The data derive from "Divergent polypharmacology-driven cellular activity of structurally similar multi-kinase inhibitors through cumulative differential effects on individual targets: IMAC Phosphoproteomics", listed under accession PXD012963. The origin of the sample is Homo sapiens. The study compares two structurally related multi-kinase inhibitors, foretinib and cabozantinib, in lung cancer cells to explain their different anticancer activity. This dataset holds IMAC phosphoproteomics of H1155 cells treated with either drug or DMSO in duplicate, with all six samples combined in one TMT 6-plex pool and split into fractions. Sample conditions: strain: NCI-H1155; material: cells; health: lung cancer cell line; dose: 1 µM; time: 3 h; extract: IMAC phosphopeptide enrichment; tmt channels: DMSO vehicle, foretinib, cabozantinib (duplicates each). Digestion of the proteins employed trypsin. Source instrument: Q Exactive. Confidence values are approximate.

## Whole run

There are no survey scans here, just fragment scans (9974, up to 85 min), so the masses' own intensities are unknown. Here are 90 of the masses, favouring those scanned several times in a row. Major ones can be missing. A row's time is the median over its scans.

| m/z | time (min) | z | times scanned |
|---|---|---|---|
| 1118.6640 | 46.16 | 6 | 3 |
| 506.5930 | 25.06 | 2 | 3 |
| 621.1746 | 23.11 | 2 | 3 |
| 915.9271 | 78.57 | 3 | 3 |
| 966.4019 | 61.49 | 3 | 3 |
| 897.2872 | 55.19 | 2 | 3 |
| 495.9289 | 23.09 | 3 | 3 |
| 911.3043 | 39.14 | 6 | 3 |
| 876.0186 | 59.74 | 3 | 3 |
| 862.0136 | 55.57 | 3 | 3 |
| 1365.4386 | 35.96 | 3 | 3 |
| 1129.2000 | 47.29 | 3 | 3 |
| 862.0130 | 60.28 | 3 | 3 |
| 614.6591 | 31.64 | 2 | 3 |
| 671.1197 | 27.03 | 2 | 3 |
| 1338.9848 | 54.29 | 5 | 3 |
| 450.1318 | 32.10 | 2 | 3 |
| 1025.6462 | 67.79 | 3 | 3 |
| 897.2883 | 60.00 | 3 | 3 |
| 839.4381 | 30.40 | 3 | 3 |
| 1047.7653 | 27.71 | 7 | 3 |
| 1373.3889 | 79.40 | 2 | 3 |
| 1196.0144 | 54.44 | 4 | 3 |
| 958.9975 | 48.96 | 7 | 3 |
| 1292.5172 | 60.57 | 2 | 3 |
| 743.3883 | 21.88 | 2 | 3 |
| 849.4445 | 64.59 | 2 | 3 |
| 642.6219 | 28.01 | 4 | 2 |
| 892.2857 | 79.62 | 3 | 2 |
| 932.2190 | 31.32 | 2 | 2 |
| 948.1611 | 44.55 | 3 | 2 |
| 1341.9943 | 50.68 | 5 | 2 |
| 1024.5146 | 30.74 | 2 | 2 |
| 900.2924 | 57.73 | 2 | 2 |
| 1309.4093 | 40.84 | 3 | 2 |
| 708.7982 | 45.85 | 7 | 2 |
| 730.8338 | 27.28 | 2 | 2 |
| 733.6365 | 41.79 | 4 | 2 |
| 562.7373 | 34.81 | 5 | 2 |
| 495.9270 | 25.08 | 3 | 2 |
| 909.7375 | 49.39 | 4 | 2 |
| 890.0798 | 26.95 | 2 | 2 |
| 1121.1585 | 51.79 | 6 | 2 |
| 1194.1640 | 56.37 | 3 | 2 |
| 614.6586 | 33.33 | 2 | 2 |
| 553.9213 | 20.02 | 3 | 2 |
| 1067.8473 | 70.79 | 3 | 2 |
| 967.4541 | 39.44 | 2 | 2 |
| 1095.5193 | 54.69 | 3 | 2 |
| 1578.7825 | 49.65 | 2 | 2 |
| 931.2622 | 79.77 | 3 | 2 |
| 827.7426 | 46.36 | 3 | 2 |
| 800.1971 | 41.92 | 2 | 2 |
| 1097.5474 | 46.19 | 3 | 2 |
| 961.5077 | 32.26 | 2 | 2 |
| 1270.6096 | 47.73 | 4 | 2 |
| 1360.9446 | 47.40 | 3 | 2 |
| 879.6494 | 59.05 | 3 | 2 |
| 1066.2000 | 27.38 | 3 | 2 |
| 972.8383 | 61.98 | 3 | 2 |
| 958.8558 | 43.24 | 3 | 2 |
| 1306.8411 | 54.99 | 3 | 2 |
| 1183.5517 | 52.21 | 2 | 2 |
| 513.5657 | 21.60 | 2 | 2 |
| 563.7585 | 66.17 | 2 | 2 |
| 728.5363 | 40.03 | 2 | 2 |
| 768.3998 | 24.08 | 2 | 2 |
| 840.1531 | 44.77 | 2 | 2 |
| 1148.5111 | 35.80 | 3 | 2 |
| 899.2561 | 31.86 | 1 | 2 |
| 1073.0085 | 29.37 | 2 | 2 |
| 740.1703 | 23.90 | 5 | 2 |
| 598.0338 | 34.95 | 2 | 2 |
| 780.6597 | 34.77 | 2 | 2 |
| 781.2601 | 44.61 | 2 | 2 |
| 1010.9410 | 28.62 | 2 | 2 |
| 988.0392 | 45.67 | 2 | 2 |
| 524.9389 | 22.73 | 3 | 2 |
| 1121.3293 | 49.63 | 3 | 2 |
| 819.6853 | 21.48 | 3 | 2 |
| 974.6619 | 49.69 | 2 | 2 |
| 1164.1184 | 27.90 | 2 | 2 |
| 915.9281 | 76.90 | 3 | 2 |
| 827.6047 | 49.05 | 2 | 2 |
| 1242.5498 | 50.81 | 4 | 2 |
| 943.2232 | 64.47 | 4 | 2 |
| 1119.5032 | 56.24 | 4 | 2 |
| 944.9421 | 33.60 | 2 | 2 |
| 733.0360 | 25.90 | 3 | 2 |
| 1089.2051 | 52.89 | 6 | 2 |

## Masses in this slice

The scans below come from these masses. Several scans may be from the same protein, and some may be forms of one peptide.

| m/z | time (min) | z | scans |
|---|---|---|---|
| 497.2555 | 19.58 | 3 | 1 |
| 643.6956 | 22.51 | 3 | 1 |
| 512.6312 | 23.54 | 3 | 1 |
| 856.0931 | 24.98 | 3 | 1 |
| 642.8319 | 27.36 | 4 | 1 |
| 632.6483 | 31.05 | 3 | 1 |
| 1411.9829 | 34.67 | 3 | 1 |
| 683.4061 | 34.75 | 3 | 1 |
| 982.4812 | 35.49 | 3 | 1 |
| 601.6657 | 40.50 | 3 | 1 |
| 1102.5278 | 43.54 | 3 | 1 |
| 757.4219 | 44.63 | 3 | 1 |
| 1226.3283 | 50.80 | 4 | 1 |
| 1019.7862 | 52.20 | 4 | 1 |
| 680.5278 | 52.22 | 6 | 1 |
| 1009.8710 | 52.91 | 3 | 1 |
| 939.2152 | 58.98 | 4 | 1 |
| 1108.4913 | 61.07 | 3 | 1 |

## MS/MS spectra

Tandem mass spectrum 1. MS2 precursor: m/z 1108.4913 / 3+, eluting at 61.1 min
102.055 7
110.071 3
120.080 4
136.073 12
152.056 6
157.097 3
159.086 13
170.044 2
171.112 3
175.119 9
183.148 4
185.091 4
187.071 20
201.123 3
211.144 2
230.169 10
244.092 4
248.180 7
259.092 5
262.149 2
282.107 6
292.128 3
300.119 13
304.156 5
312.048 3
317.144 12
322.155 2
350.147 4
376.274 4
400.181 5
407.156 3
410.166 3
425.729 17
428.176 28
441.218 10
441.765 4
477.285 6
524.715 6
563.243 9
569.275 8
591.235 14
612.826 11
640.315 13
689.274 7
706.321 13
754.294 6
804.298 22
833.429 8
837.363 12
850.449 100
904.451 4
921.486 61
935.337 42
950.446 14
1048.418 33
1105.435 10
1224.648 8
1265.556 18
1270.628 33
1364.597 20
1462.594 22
Possible identities:
  [TMT6plex]-S[Phospho]YEDMIGEEVPSDQYYWAPLAQHER with an M+1 precursor: 0.95
Protein: Catenin delta-1 (CTNND1, O60716)
Assignments:
m/z 102.055: immonium E
m/z 110.071: immonium H
m/z 136.073: immonium Y
m/z 157.097: int(PS-CO)
m/z 171.112: int(IG)
m/z 175.119: y1+
m/z 183.148: int(PL-CO)
m/z 185.091: int(PS)
m/z 187.071: int(GE)
m/z 211.144: int(PL)
m/z 230.169: cleaved tag
m/z 244.092: int(DQ)
m/z 259.092: int(EE)
m/z 282.107: int(PSD-H2O)
m/z 292.128: int(QY)
m/z 300.119: int(PSD)
m/z 304.156: y2+
m/z 322.155: int(YW-CO)
m/z 350.147: int(YW)
m/z 407.156: int(DQY)
m/z 425.729: y7++
m/z 428.176: int(PSDQ)
m/z 441.218: y3+
m/z 569.275: y4+
m/z 591.235: int(PSDQY)
m/z 640.315: y5+
m/z 689.274: b3+
m/z 706.321: b4-H3PO4+
m/z 804.298: b4+
m/z 833.429: y7-NH3+
m/z 837.363: b5-H3PO4+
m/z 850.449: y7+
m/z 904.451: y8-NH3+
m/z 921.486: y8+
m/z 935.337: b5+
m/z 950.446: b6-H3PO4+
m/z 1048.418: b6+
m/z 1105.435: b7+
m/z 1265.556: b9-H3PO4+
m/z 1270.628: y10+
m/z 1462.594: b10+

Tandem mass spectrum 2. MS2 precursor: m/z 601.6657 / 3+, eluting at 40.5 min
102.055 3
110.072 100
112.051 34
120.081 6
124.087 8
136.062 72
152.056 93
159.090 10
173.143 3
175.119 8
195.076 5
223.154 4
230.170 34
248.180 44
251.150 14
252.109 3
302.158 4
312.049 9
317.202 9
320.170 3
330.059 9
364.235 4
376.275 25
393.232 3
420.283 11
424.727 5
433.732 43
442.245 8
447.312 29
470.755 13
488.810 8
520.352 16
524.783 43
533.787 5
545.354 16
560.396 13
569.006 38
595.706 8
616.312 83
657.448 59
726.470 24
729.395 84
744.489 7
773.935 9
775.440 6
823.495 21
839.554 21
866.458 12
Possible identities:
  [TMT6plex]-SPSDLHIS[Phospho]PLAK[TMT6plex]: 0.99
Protein: Protein Wiz (WIZ, O95785)
Assignments:
m/z 110.072: immonium H
m/z 223.154: int(LH-CO)
m/z 230.170: cleaved tag
m/z 251.150: int(LH)
m/z 317.202: b1+
m/z 364.235: int(LHI)
m/z 376.275: y1+
m/z 420.283: y6-H3PO4++
m/z 424.727: b6-H2O++
m/z 433.732: b6++
m/z 447.312: y2+
m/z 488.810: y7-H3PO4++
m/z 524.783: b8-H3PO4++
m/z 545.354: y8-H3PO4++
m/z 560.396: y3+
m/z 569.006: precursor-H3PO4+++
m/z 616.312: b4+
m/z 657.448: y4+
m/z 726.470: y5-H3PO4+
m/z 729.395: b5+
m/z 839.554: y6-H3PO4+
m/z 866.458: b6+

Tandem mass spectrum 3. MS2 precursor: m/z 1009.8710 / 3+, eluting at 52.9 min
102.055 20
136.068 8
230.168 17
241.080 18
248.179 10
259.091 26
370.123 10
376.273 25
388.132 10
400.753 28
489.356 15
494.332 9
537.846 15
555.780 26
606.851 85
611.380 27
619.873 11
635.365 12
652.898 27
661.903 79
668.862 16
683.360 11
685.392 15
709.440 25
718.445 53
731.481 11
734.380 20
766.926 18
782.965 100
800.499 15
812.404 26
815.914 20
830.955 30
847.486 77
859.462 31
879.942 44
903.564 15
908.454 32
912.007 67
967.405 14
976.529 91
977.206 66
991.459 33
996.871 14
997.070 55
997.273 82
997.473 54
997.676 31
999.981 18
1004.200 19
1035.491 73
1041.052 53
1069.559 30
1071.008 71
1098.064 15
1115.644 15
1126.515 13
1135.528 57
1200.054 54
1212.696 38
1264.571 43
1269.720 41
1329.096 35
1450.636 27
Possible identities:
  [TMT6plex]-GSK[TMT6plex]S[Phospho]PDLLMYQGPPDTAEIIK[TMT6plex]: 0.90
  [TMT6plex]-GS[Phospho]K[TMT6plex]SPDLLMYQGPPDTAEIIK[TMT6plex]: 0.10
Localization is not certain.
Protein: Alpha-ketoglutarate dehydrogenase component 4 (KGD4, P82909)
Assignments (best match):
m/z 102.055: immonium E
m/z 230.168: cleaved tag
m/z 376.273: y1+
m/z 400.753: b4-H3PO4++
m/z 489.356: y2+
m/z 555.780: b6++
m/z 606.851: y9++
m/z 619.873: b8-H3PO4++
m/z 635.365: y10++
m/z 668.862: b8++
m/z 685.392: b9-H3PO4++
m/z 731.481: b3+
m/z 734.380: b9++
m/z 766.926: b10-H3PO4++
m/z 800.499: b4-H3PO4+
m/z 815.914: b10++
m/z 830.955: b11-H3PO4++
m/z 859.462: b12-H3PO4++
m/z 879.942: b11++
m/z 903.564: y6+
m/z 908.454: b12++
m/z 977.206: precursor-H3PO4+++
m/z 1004.200: precursor-NH3+++
m/z 1115.644: y8+
m/z 1212.696: y9+
m/z 1269.720: y10+

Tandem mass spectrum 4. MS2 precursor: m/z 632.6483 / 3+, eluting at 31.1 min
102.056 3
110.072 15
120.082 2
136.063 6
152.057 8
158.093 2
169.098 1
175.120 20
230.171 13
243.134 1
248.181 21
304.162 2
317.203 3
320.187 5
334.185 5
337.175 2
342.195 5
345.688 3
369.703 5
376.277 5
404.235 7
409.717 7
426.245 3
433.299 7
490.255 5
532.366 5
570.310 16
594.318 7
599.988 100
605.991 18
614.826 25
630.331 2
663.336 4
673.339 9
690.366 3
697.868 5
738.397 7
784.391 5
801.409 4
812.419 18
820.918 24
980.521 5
Possible identities:
  [TMT6plex]-SSPS[Phospho]PALEQPFRDR: 0.98
Protein: Synergin gamma (SYNRG, Q9UMZ2)
Assignments:
m/z 102.056: immonium E
m/z 120.082: immonium F
m/z 158.093: y1-NH3+
m/z 169.098: int(PA)
m/z 175.120: y1+
m/z 230.171: cleaved tag
m/z 243.134: int(LE)
m/z 317.203: b1+
m/z 337.175: y5-NH3++
m/z 345.688: y5++
m/z 404.235: b2+
m/z 409.717: y6++
m/z 570.310: b4-H3PO4+
m/z 599.988: precursor-H3PO4+++
m/z 614.826: y10++
m/z 673.339: y5-NH3+
m/z 690.366: y5+
m/z 697.868: y12-H3PO4++
m/z 738.397: b6-H3PO4+
m/z 801.409: y6-NH3+
m/z 812.419: b13-H3PO4++
m/z 980.521: b8-H3PO4+

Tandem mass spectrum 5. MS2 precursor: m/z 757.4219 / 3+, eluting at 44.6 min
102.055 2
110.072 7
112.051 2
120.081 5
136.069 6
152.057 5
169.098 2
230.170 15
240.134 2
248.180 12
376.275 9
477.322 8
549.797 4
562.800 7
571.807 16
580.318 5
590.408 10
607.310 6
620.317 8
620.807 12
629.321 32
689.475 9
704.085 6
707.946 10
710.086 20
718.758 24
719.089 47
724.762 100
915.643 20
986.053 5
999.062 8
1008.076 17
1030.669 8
Possible identities:
  [TMT6plex]-S[Phospho]TSRDRLDDIIVLTK[TMT6plex]: 0.60
  [TMT6plex]-STS[Phospho]RDRLDDIIVLTK[TMT6plex]: 0.25
  [TMT6plex]-ST[Phospho]SRDRLDDIIVLTK[TMT6plex]: 0.15
Localization is not certain.
Protein: LysM and putative peptidoglycan-binding domain-containing protein 3 (LYSMD3, Q7Z3D4)
Assignments (best match):
m/z 230.170: cleaved tag
m/z 376.275: y1+
m/z 477.322: y2+
m/z 571.807: b8-H3PO4++
m/z 590.408: y3+
m/z 629.321: b9-H3PO4++
m/z 689.475: y4+
m/z 707.946: y10++
m/z 724.762: precursor-H3PO4+++
m/z 915.643: y6+
m/z 1030.669: y7+

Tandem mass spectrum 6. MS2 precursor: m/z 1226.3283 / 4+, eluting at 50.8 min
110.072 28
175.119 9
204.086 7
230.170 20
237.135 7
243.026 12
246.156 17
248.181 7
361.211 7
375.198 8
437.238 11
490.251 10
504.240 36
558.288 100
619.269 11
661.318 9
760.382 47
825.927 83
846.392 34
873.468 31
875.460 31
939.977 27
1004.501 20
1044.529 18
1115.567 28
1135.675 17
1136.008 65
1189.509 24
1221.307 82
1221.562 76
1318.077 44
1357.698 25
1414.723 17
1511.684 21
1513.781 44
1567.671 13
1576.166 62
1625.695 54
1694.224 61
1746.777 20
Possible identities:
  [TMT6plex]-MENGVLGNALEGVHVEEEEGEK[TMT6plex]TEDESLVENNDNIDEEAR with an M+2 precursor: 0.99
Protein: Nuclear autoantigenic sperm protein (NASP, P49321)
Assignments:
m/z 110.072: immonium H
m/z 175.119: y1+
m/z 230.170: cleaved tag
m/z 237.135: int(VH)
m/z 246.156: y2+
m/z 361.211: b1+
m/z 375.198: y3+
m/z 490.251: b2+
m/z 504.240: y4+
m/z 619.269: y5+
m/z 661.318: b4+
m/z 760.382: b5+
m/z 825.927: b14++
m/z 846.392: y7+
m/z 873.468: b6+
m/z 875.460: b15++
m/z 939.977: b16++
m/z 1004.501: b17++
m/z 1044.529: b8+
m/z 1115.567: b9+
m/z 1189.509: y10+
m/z 1221.562: precursor-NH3++++
m/z 1357.698: b11+
m/z 1414.723: b12+
m/z 1511.684: y24++
m/z 1513.781: b13+
m/z 1567.671: y25-NH3++
m/z 1746.777: y15+

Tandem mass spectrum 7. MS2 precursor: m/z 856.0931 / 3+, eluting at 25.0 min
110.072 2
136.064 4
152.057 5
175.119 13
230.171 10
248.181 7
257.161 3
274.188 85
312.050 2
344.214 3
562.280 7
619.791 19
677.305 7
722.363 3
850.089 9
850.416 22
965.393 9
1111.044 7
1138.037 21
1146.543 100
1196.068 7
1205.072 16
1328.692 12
Possible identities:
  [TMT6plex]-NFSYK[TMT6plex]DDDRYEQASDVR: 0.90
Protein: Transcription initiation factor TFIID subunit 4 (TAF4, O00268)
Assignments:
m/z 175.119: y1+
m/z 230.171: cleaved tag
m/z 257.161: y2-NH3+
m/z 274.188: y2+
m/z 344.214: b1+
m/z 562.280: y9++
m/z 619.791: y10++
m/z 677.305: y11++
m/z 722.363: b8++
m/z 850.089: precursor-H2O+++
m/z 850.416: precursor-NH3+++
m/z 1138.037: b15-H2O++
m/z 1328.692: b7+

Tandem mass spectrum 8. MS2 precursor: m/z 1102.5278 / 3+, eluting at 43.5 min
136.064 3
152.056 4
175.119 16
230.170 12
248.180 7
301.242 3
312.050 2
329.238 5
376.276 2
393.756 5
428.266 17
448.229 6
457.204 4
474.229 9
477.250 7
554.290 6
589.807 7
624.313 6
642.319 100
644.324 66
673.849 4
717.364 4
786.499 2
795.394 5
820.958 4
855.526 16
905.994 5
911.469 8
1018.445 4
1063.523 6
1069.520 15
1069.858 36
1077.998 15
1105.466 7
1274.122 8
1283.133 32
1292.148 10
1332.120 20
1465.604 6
Possible identities:
  [+229.1629]-VTSLRS[+79.9663]PGASVSSSLTSLC[+58.0055]SSSSDPAPSDR: 0.90
Protein: NHS-like protein 3 (NHSL3, Q9P206)
Assignments:
m/z 175.119: y1+
m/z 230.170: cleaved tag
m/z 301.242: a1+
m/z 329.238: b1+
m/z 393.756: b5++
m/z 428.266: b6-H3PO4++
m/z 457.204: y4-NH3+
m/z 474.229: y4+
m/z 477.250: b6++
m/z 554.290: b8++
m/z 589.807: b9++
m/z 624.313: y6-H2O+
m/z 642.319: y6+
m/z 673.849: b11-H2O++
m/z 717.364: b12-H2O++
m/z 786.499: b5+
m/z 820.958: b15-H3PO4++
m/z 855.526: b6-H3PO4+
m/z 911.469: b16-H2O++
m/z 1018.445: y10+
m/z 1069.858: precursor-H3PO4+++
m/z 1105.466: y11+

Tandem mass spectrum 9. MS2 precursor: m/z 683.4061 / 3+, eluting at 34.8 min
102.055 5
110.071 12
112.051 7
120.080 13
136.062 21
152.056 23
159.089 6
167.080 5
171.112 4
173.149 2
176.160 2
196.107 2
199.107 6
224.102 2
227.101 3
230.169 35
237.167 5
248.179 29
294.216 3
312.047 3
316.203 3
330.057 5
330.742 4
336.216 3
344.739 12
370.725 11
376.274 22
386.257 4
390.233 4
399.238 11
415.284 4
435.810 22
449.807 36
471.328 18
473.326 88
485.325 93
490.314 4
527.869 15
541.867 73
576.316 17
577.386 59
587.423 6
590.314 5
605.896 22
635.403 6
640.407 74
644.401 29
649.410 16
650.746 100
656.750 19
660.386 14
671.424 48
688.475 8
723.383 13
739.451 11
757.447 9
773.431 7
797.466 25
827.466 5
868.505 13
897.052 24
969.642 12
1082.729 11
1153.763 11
Possible identities:
  [TMT6plex]-K[TMT6plex]TPLALAGS[Phospho]PTPK[TMT6plex]: 0.99
Protein: Protein Wiz (WIZ, O95785)
Assignments:
m/z 171.112: int(TP-CO)
m/z 199.107: int(TP)
m/z 230.169: cleaved tag
m/z 237.167: y2++
m/z 294.216: b1++
m/z 336.216: y4++
m/z 344.739: b2++
m/z 370.725: y5-H3PO4++
m/z 376.274: y1+
m/z 399.238: y6-H3PO4++
m/z 449.807: b4++
m/z 473.326: y2+
m/z 485.325: b5++
m/z 541.867: b6++
m/z 577.386: b7++
m/z 587.423: b1+
m/z 605.896: b8++
m/z 640.407: b9-H3PO4++
m/z 650.746: precursor-H3PO4+++
m/z 671.424: y4+
m/z 688.475: b2+
m/z 739.451: b11-H3PO4++
m/z 797.466: y6-H3PO4+
m/z 868.505: y7-H3PO4+
m/z 969.642: b5+
m/z 1082.729: b6+
m/z 1153.763: b7+

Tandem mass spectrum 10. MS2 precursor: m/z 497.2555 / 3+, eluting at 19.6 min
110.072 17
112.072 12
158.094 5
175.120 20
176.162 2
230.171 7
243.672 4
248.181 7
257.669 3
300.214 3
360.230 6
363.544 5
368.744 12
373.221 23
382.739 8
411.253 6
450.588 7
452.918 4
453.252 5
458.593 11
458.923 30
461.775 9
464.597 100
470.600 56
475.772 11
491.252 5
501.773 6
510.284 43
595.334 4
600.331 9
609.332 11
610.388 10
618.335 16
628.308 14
Possible identities:
  [TMT6plex]-RQLHGES[Phospho]PTR: 0.99
Protein: Regulating synaptic membrane exocytosis protein 2 (RIMS2, Q9UQ26)
Assignments:
m/z 110.072: immonium H
m/z 158.094: y1-NH3+
m/z 175.120: y1+
m/z 230.171: cleaved tag
m/z 257.669: b2++
m/z 373.221: y3+
m/z 382.739: b4++
m/z 411.253: b5++
m/z 464.597: precursor-H3PO4+++
m/z 475.772: b6++
m/z 491.252: precursor-H2O+++
m/z 510.284: b7-H3PO4++
m/z 609.332: b9-H3PO4++
m/z 610.388: b3-NH3+
m/z 628.308: y6-H3PO4+

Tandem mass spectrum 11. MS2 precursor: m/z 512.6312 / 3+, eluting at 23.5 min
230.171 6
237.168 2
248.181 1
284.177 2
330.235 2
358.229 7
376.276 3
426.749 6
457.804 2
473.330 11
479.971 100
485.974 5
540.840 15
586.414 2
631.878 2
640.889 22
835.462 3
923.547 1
Possible identities:
  [TMT6plex]-QPS[Phospho]ATRLPK[TMT6plex]: 0.95
Protein: Mitotic-spindle organizing protein 2B (MZT2B, Q6NZ67) (or a close relative)
Assignments:
m/z 230.171: cleaved tag
m/z 237.168: y2++
m/z 330.235: a1+
m/z 358.229: b1+
m/z 376.276: y1+
m/z 426.749: b6-H3PO4++
m/z 457.804: y6++
m/z 473.330: y2+
m/z 479.971: precursor-H3PO4+++
m/z 540.840: y8-H3PO4++
m/z 586.414: y3+

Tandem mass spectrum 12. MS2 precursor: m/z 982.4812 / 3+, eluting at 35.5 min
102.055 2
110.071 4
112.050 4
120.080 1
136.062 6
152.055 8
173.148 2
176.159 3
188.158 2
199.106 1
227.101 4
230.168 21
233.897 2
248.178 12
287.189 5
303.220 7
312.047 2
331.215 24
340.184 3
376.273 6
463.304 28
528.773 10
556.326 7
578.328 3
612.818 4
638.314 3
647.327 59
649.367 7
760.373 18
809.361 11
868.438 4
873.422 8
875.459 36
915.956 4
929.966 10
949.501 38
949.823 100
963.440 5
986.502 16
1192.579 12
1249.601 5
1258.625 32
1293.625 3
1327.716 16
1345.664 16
Possible identities:
  [+229.1629]-TPQPC[+58.0055]SRPAS[+79.9663]PEPELLPEADSK[+229.1629]: 0.75
  [+229.1629]-TPQPC[+58.0055]S[+79.9663]RPASPEPELLPEADSK[+229.1629]: 0.15
Localization is not certain.
Protein: Kinesin-like protein KIF1A (KIF1A, Q12756)
Assignments (best match):
m/z 102.055: immonium E
m/z 199.106: int(PE-CO)
m/z 227.101: int(PE)
m/z 230.168: cleaved tag
m/z 303.220: a1+
m/z 331.215: b1+
m/z 340.184: int(PEL)
m/z 376.273: y1+
m/z 463.304: y2+
m/z 556.326: b3+
m/z 578.328: y3+
m/z 649.367: y4+
m/z 875.459: y6+
m/z 949.823: precursor-H3PO4+++
m/z 1327.716: y10+

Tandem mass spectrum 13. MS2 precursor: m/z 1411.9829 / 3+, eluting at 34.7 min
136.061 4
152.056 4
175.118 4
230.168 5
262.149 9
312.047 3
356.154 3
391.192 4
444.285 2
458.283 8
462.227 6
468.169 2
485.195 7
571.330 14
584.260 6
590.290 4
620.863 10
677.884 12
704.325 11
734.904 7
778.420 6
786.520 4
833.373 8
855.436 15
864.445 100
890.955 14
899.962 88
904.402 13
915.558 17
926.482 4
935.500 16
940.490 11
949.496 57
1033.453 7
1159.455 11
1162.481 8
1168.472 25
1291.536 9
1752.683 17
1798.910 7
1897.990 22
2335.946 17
Possible identities:
  [TMT6plex]-AK[TMT6plex]QEPEVNGGSGDAVPSGNEVSENMEEEAENQAESR with an M+1 precursor: 0.98
Protein: Nuclear autoantigenic sperm protein (NASP, P49321)
Assignments:
m/z 175.118: y1+
m/z 230.168: cleaved tag
m/z 262.149: y2+
m/z 356.154: int(PSGN)
m/z 391.192: y3+
m/z 458.283: b4++
m/z 462.227: y4+
m/z 485.195: int(PSGNE)
m/z 571.330: b6++
m/z 584.260: int(PSGNEV)
m/z 590.290: y5+
m/z 620.863: b7++
m/z 677.884: b8++
m/z 704.325: y6+
m/z 734.904: b10++
m/z 778.420: b11++
m/z 786.520: b3+
m/z 833.373: y7+
m/z 855.436: b13-H2O++
m/z 864.445: b13++
m/z 890.955: b14-H2O++
m/z 899.962: b14++
m/z 904.402: y8+
m/z 915.558: b4+
m/z 940.490: b15-H2O++
m/z 949.496: b15++
m/z 1033.453: y9+
m/z 1159.455: y21-H2O++
m/z 1162.481: y10+
m/z 1168.472: y21++
m/z 1291.536: y11+
m/z 1752.683: y15+
m/z 1798.910: b14+
m/z 1897.990: b15+
m/z 2335.946: y21+

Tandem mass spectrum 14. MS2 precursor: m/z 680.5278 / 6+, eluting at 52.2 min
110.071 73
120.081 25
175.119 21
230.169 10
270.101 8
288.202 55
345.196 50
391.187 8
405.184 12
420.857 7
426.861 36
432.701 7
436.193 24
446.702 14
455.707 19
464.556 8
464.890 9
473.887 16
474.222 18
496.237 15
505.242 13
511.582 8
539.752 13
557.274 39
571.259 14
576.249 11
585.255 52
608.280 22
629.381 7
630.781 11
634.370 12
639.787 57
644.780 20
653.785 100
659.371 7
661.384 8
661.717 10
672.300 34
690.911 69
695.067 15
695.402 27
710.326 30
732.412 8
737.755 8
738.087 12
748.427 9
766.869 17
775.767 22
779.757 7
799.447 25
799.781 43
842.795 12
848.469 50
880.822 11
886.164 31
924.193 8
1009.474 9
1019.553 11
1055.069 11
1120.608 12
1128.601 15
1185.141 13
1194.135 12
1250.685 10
Possible identities:
  [+229.1629]-DPDDHTVC[+58.0055]HLLFANQTEK[+229.1629]DILLRPELEELR with an M+2 precursor: 0.80
  [+229.1629]-DPDDHTVC[+58.0055]HLLFAN[+0.9840]QTEK[+229.1629]DILLRPELEELR with an M+1 precursor: 0.05
  something unlisted: 0.15
A deamidated peptide is hard to tell from a heavier isotope of the unmodified one.
Protein: NADH-cytochrome b5 reductase 3 (CYB5R3, P00387)
Assignments (best match):
m/z 110.071: immonium H
m/z 120.081: immonium F
m/z 175.119: y1+
m/z 230.169: cleaved tag
m/z 288.202: y2+
m/z 345.196: b1+
m/z 405.184: b5++
m/z 446.702: b6-H2O++
m/z 455.707: b6++
m/z 496.237: b7-H2O++
m/z 505.242: b7++
m/z 557.274: b3+
m/z 634.370: y10++
m/z 659.371: y5+
m/z 661.384: y14+++
m/z 661.717: y14+++ iso1
m/z 672.300: b4+
m/z 690.911: y11++
m/z 695.067: y15+++
m/z 695.402: y15+++ iso1
m/z 737.755: y16+++
m/z 738.087: y16+++ iso1
m/z 748.427: y12++
m/z 775.767: y17+++
m/z 799.447: y18+++
m/z 799.781: y18+++ iso1
m/z 848.469: y19+++
m/z 886.164: y20+++
m/z 1009.474: b7+

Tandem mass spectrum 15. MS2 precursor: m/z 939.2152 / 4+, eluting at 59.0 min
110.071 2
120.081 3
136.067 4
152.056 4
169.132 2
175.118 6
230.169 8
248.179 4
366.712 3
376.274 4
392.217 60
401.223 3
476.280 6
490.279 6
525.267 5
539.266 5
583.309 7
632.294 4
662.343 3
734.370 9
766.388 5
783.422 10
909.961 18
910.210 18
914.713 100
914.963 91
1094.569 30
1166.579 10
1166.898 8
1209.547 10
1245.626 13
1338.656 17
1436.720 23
Possible identities:
  [TMT6plex]-SRSPGS[Phospho]PVGEGTGSPPK[TMT6plex]WQIGEQEFEALMR with an M+1 precursor: 0.65
  [TMT6plex]-SRS[Phospho]PGSPVGEGTGSPPK[TMT6plex]WQIGEQEFEALMR with an M+1 precursor: 0.20
  [TMT6plex]-S[Phospho]RSPGSPVGEGTGSPPK[TMT6plex]WQIGEQEFEALMR with an M+1 precursor: 0.05
Localization is not certain.
Protein: Alpha-adducin (ADD1, P35611)
Assignments (best match):
m/z 120.081: immonium F
m/z 175.118: y1+
m/z 230.169: cleaved tag
m/z 392.217: b6-H3PO4++
m/z 490.279: y4+
m/z 539.266: b8++
m/z 583.309: b10-H3PO4++
m/z 632.294: b10++
m/z 662.343: b12-H3PO4++
m/z 734.370: b14-H3PO4++
m/z 766.388: y6+
m/z 783.422: b6-H3PO4+
m/z 1094.569: y16++
m/z 1166.579: y18++
m/z 1209.547: y10+
m/z 1245.626: y20++
m/z 1338.656: y22++
m/z 1436.720: y24++

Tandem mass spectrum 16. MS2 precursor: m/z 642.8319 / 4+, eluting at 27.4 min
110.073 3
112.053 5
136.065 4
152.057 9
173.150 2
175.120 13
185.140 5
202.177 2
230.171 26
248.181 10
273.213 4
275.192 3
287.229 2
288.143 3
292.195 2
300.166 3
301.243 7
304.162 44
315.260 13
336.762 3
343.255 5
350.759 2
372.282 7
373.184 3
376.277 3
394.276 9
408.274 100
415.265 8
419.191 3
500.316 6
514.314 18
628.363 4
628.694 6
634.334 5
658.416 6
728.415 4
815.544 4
Possible identities:
  [TMT6plex]-IK[TMT6plex]DPDAS[Phospho]K[TMT6plex]PEDWDER: 0.99
Protein: Calreticulin (CALR, P27797)
Assignments:
m/z 175.120: y1+
m/z 230.171: cleaved tag
m/z 304.162: y2+
m/z 315.260: a1+
m/z 343.255: b1+
m/z 350.759: b2++
m/z 408.274: b3++
m/z 419.191: y3+
m/z 514.314: b5++
m/z 815.544: b3+

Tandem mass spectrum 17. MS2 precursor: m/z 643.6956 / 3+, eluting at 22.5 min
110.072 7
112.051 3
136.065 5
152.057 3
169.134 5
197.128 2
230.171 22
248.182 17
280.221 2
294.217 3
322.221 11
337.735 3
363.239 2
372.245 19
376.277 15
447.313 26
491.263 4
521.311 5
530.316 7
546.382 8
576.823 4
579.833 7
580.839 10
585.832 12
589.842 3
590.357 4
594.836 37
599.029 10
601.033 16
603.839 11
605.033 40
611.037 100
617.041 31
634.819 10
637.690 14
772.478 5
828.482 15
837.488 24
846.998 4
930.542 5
Possible identities:
  [TMT6plex]-K[TMT6plex]SS[Phospho]GTGTEPVAK[TMT6plex]: 0.90
  [TMT6plex]-K[TMT6plex]S[Phospho]SGTGTEPVAK[TMT6plex]: 0.05
Localization is not certain.
Protein: Aftiphilin (AFTPH, Q6ULP2)
Assignments (best match):
m/z 169.134: int(PV-CO)
m/z 197.128: int(PV)
m/z 230.171: cleaved tag
m/z 294.217: b1++
m/z 322.221: y4++
m/z 337.735: b2++
m/z 372.245: b3-H3PO4++
m/z 376.277: y1+
m/z 447.313: y2+
m/z 491.263: b5-H2O++
m/z 530.316: b7-H3PO4++
m/z 546.382: y3+
m/z 594.836: b8-H3PO4++
m/z 611.037: precursor-H3PO4+++
m/z 634.819: b8-H2O++
m/z 637.690: precursor-H2O+++
m/z 772.478: y5+
m/z 930.542: y7+

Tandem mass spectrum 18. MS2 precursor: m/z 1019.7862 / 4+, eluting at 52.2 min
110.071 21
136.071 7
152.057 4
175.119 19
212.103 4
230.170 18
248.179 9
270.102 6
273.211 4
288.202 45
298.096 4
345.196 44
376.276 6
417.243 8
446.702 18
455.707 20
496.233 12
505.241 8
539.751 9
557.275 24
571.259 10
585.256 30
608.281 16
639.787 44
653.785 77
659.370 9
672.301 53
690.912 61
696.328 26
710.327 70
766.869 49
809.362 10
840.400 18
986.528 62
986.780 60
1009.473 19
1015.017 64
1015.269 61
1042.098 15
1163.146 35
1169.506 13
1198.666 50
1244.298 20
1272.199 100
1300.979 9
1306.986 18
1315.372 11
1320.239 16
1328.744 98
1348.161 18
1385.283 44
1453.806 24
Possible identities:
  [+229.1629]-DPDDHTVC[+58.0055]HLLFANQTEK[+229.1629]DILLRPELEELR: 0.90
Protein: NADH-cytochrome b5 reductase 3 (CYB5R3, P00387)
Assignments:
m/z 110.071: immonium H
m/z 175.119: y1+
m/z 230.170: cleaved tag
m/z 288.202: y2+
m/z 345.196: b1+
m/z 417.243: y3+
m/z 446.702: b6-H2O++
m/z 455.707: b6++
m/z 496.233: b7-H2O++
m/z 505.241: b7++
m/z 557.275: b3+
m/z 659.370: y5+
m/z 672.301: b4+
m/z 690.912: y11++
m/z 809.362: b5+
m/z 1009.473: b7+
m/z 1015.269: precursor-H2O++++
m/z 1042.098: y15++
m/z 1163.146: y17++
m/z 1198.666: y18++
m/z 1272.199: y19++
m/z 1320.239: y20-NH3++
m/z 1328.744: y20++
m/z 1385.283: y21++
m/z 1453.806: y22++

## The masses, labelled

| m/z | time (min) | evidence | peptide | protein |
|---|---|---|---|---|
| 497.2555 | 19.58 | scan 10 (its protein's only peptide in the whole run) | [TMT6plex]-RQLHGES[Phospho]PTR | RIMS2 (rests on one peptide) |
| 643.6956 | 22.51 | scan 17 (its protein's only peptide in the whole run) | [TMT6plex]-K[TMT6plex]SS[Phospho]GTGTEPVAK[TMT6plex] (site uncertain) | AFTPH (rests on one peptide) |
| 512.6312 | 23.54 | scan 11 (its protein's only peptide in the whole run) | [TMT6plex]-QPS[Phospho]ATRLPK[TMT6plex] | MZT2B (or a close relative) (rests on one peptide) |
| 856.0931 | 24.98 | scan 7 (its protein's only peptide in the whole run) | [TMT6plex]-NFSYK[TMT6plex]DDDRYEQASDVR | TAF4 (rests on one peptide) |
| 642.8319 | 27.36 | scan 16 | [TMT6plex]-IK[TMT6plex]DPDAS[Phospho]K[TMT6plex]PEDWDER | CALR |
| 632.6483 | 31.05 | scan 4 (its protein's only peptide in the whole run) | [TMT6plex]-SSPS[Phospho]PALEQPFRDR | SYNRG (rests on one peptide) |
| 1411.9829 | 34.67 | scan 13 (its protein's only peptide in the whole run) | [TMT6plex]-AK[TMT6plex]QEPEVNGGSGDAVPSGNEVSENMEEEAENQAESR with an M+1 precursor | NASP (rests on one peptide) |
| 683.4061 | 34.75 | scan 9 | [TMT6plex]-K[TMT6plex]TPLALAGS[Phospho]PTPK[TMT6plex] | WIZ |
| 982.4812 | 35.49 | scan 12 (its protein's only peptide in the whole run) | [+229.1629]-TPQPC[+58.0055]SRPAS[+79.9663]PEPELLPEADSK[+229.1629] (site uncertain) | KIF1A (rests on one peptide) |
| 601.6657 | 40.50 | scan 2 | [TMT6plex]-SPSDLHIS[Phospho]PLAK[TMT6plex] | WIZ |
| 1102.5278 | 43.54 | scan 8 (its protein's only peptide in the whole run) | [+229.1629]-VTSLRS[+79.9663]PGASVSSSLTSLC[+58.0055]SSSSDPAPSDR | NHSL3 (rests on one peptide) |
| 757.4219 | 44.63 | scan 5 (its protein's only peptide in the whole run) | [TMT6plex]-S[Phospho]TSRDRLDDIIVLTK[TMT6plex] (site uncertain) | LYSMD3 (rests on one peptide) |
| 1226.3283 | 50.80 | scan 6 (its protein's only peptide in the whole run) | [TMT6plex]-MENGVLGNALEGVHVEEEEGEK[TMT6plex]TEDESLVENNDNIDEEAR with an M+2 precursor | NASP (rests on one peptide) |
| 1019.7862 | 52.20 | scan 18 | [+229.1629]-DPDDHTVC[+58.0055]HLLFANQTEK[+229.1629]DILLRPELEELR | CYB5R3 |
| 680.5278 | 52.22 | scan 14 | [+229.1629]-DPDDHTVC[+58.0055]HLLFANQTEK[+229.1629]DILLRPELEELR with an M+2 precursor (uncertain) | CYB5R3 |
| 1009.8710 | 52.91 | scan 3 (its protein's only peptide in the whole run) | [TMT6plex]-GSK[TMT6plex]S[Phospho]PDLLMYQGPPDTAEIIK[TMT6plex] (site uncertain) | KGD4 (rests on one peptide) |
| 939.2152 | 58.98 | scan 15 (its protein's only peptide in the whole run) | [TMT6plex]-SRSPGS[Phospho]PVGEGTGSPPK[TMT6plex]WQIGEQEFEALMR with an M+1 precursor (site uncertain) | ADD1 (rests on one peptide) |
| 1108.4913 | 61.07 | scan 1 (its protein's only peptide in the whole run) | [TMT6plex]-S[Phospho]YEDMIGEEVPSDQYYWAPLAQHER with an M+1 precursor | CTNND1 (rests on one peptide) |

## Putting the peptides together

- Scans 2 and 9: 2 peptides of Protein Wiz (WIZ, O95785). These scans cover residues 988-1000 and 1127-1138 of its 1651 residues.
- Scans 6 and 13: 2 peptides of Nuclear autoantigenic sperm protein (NASP, P49321). These scans cover residues 101-140 and 735-770 of its 788 residues.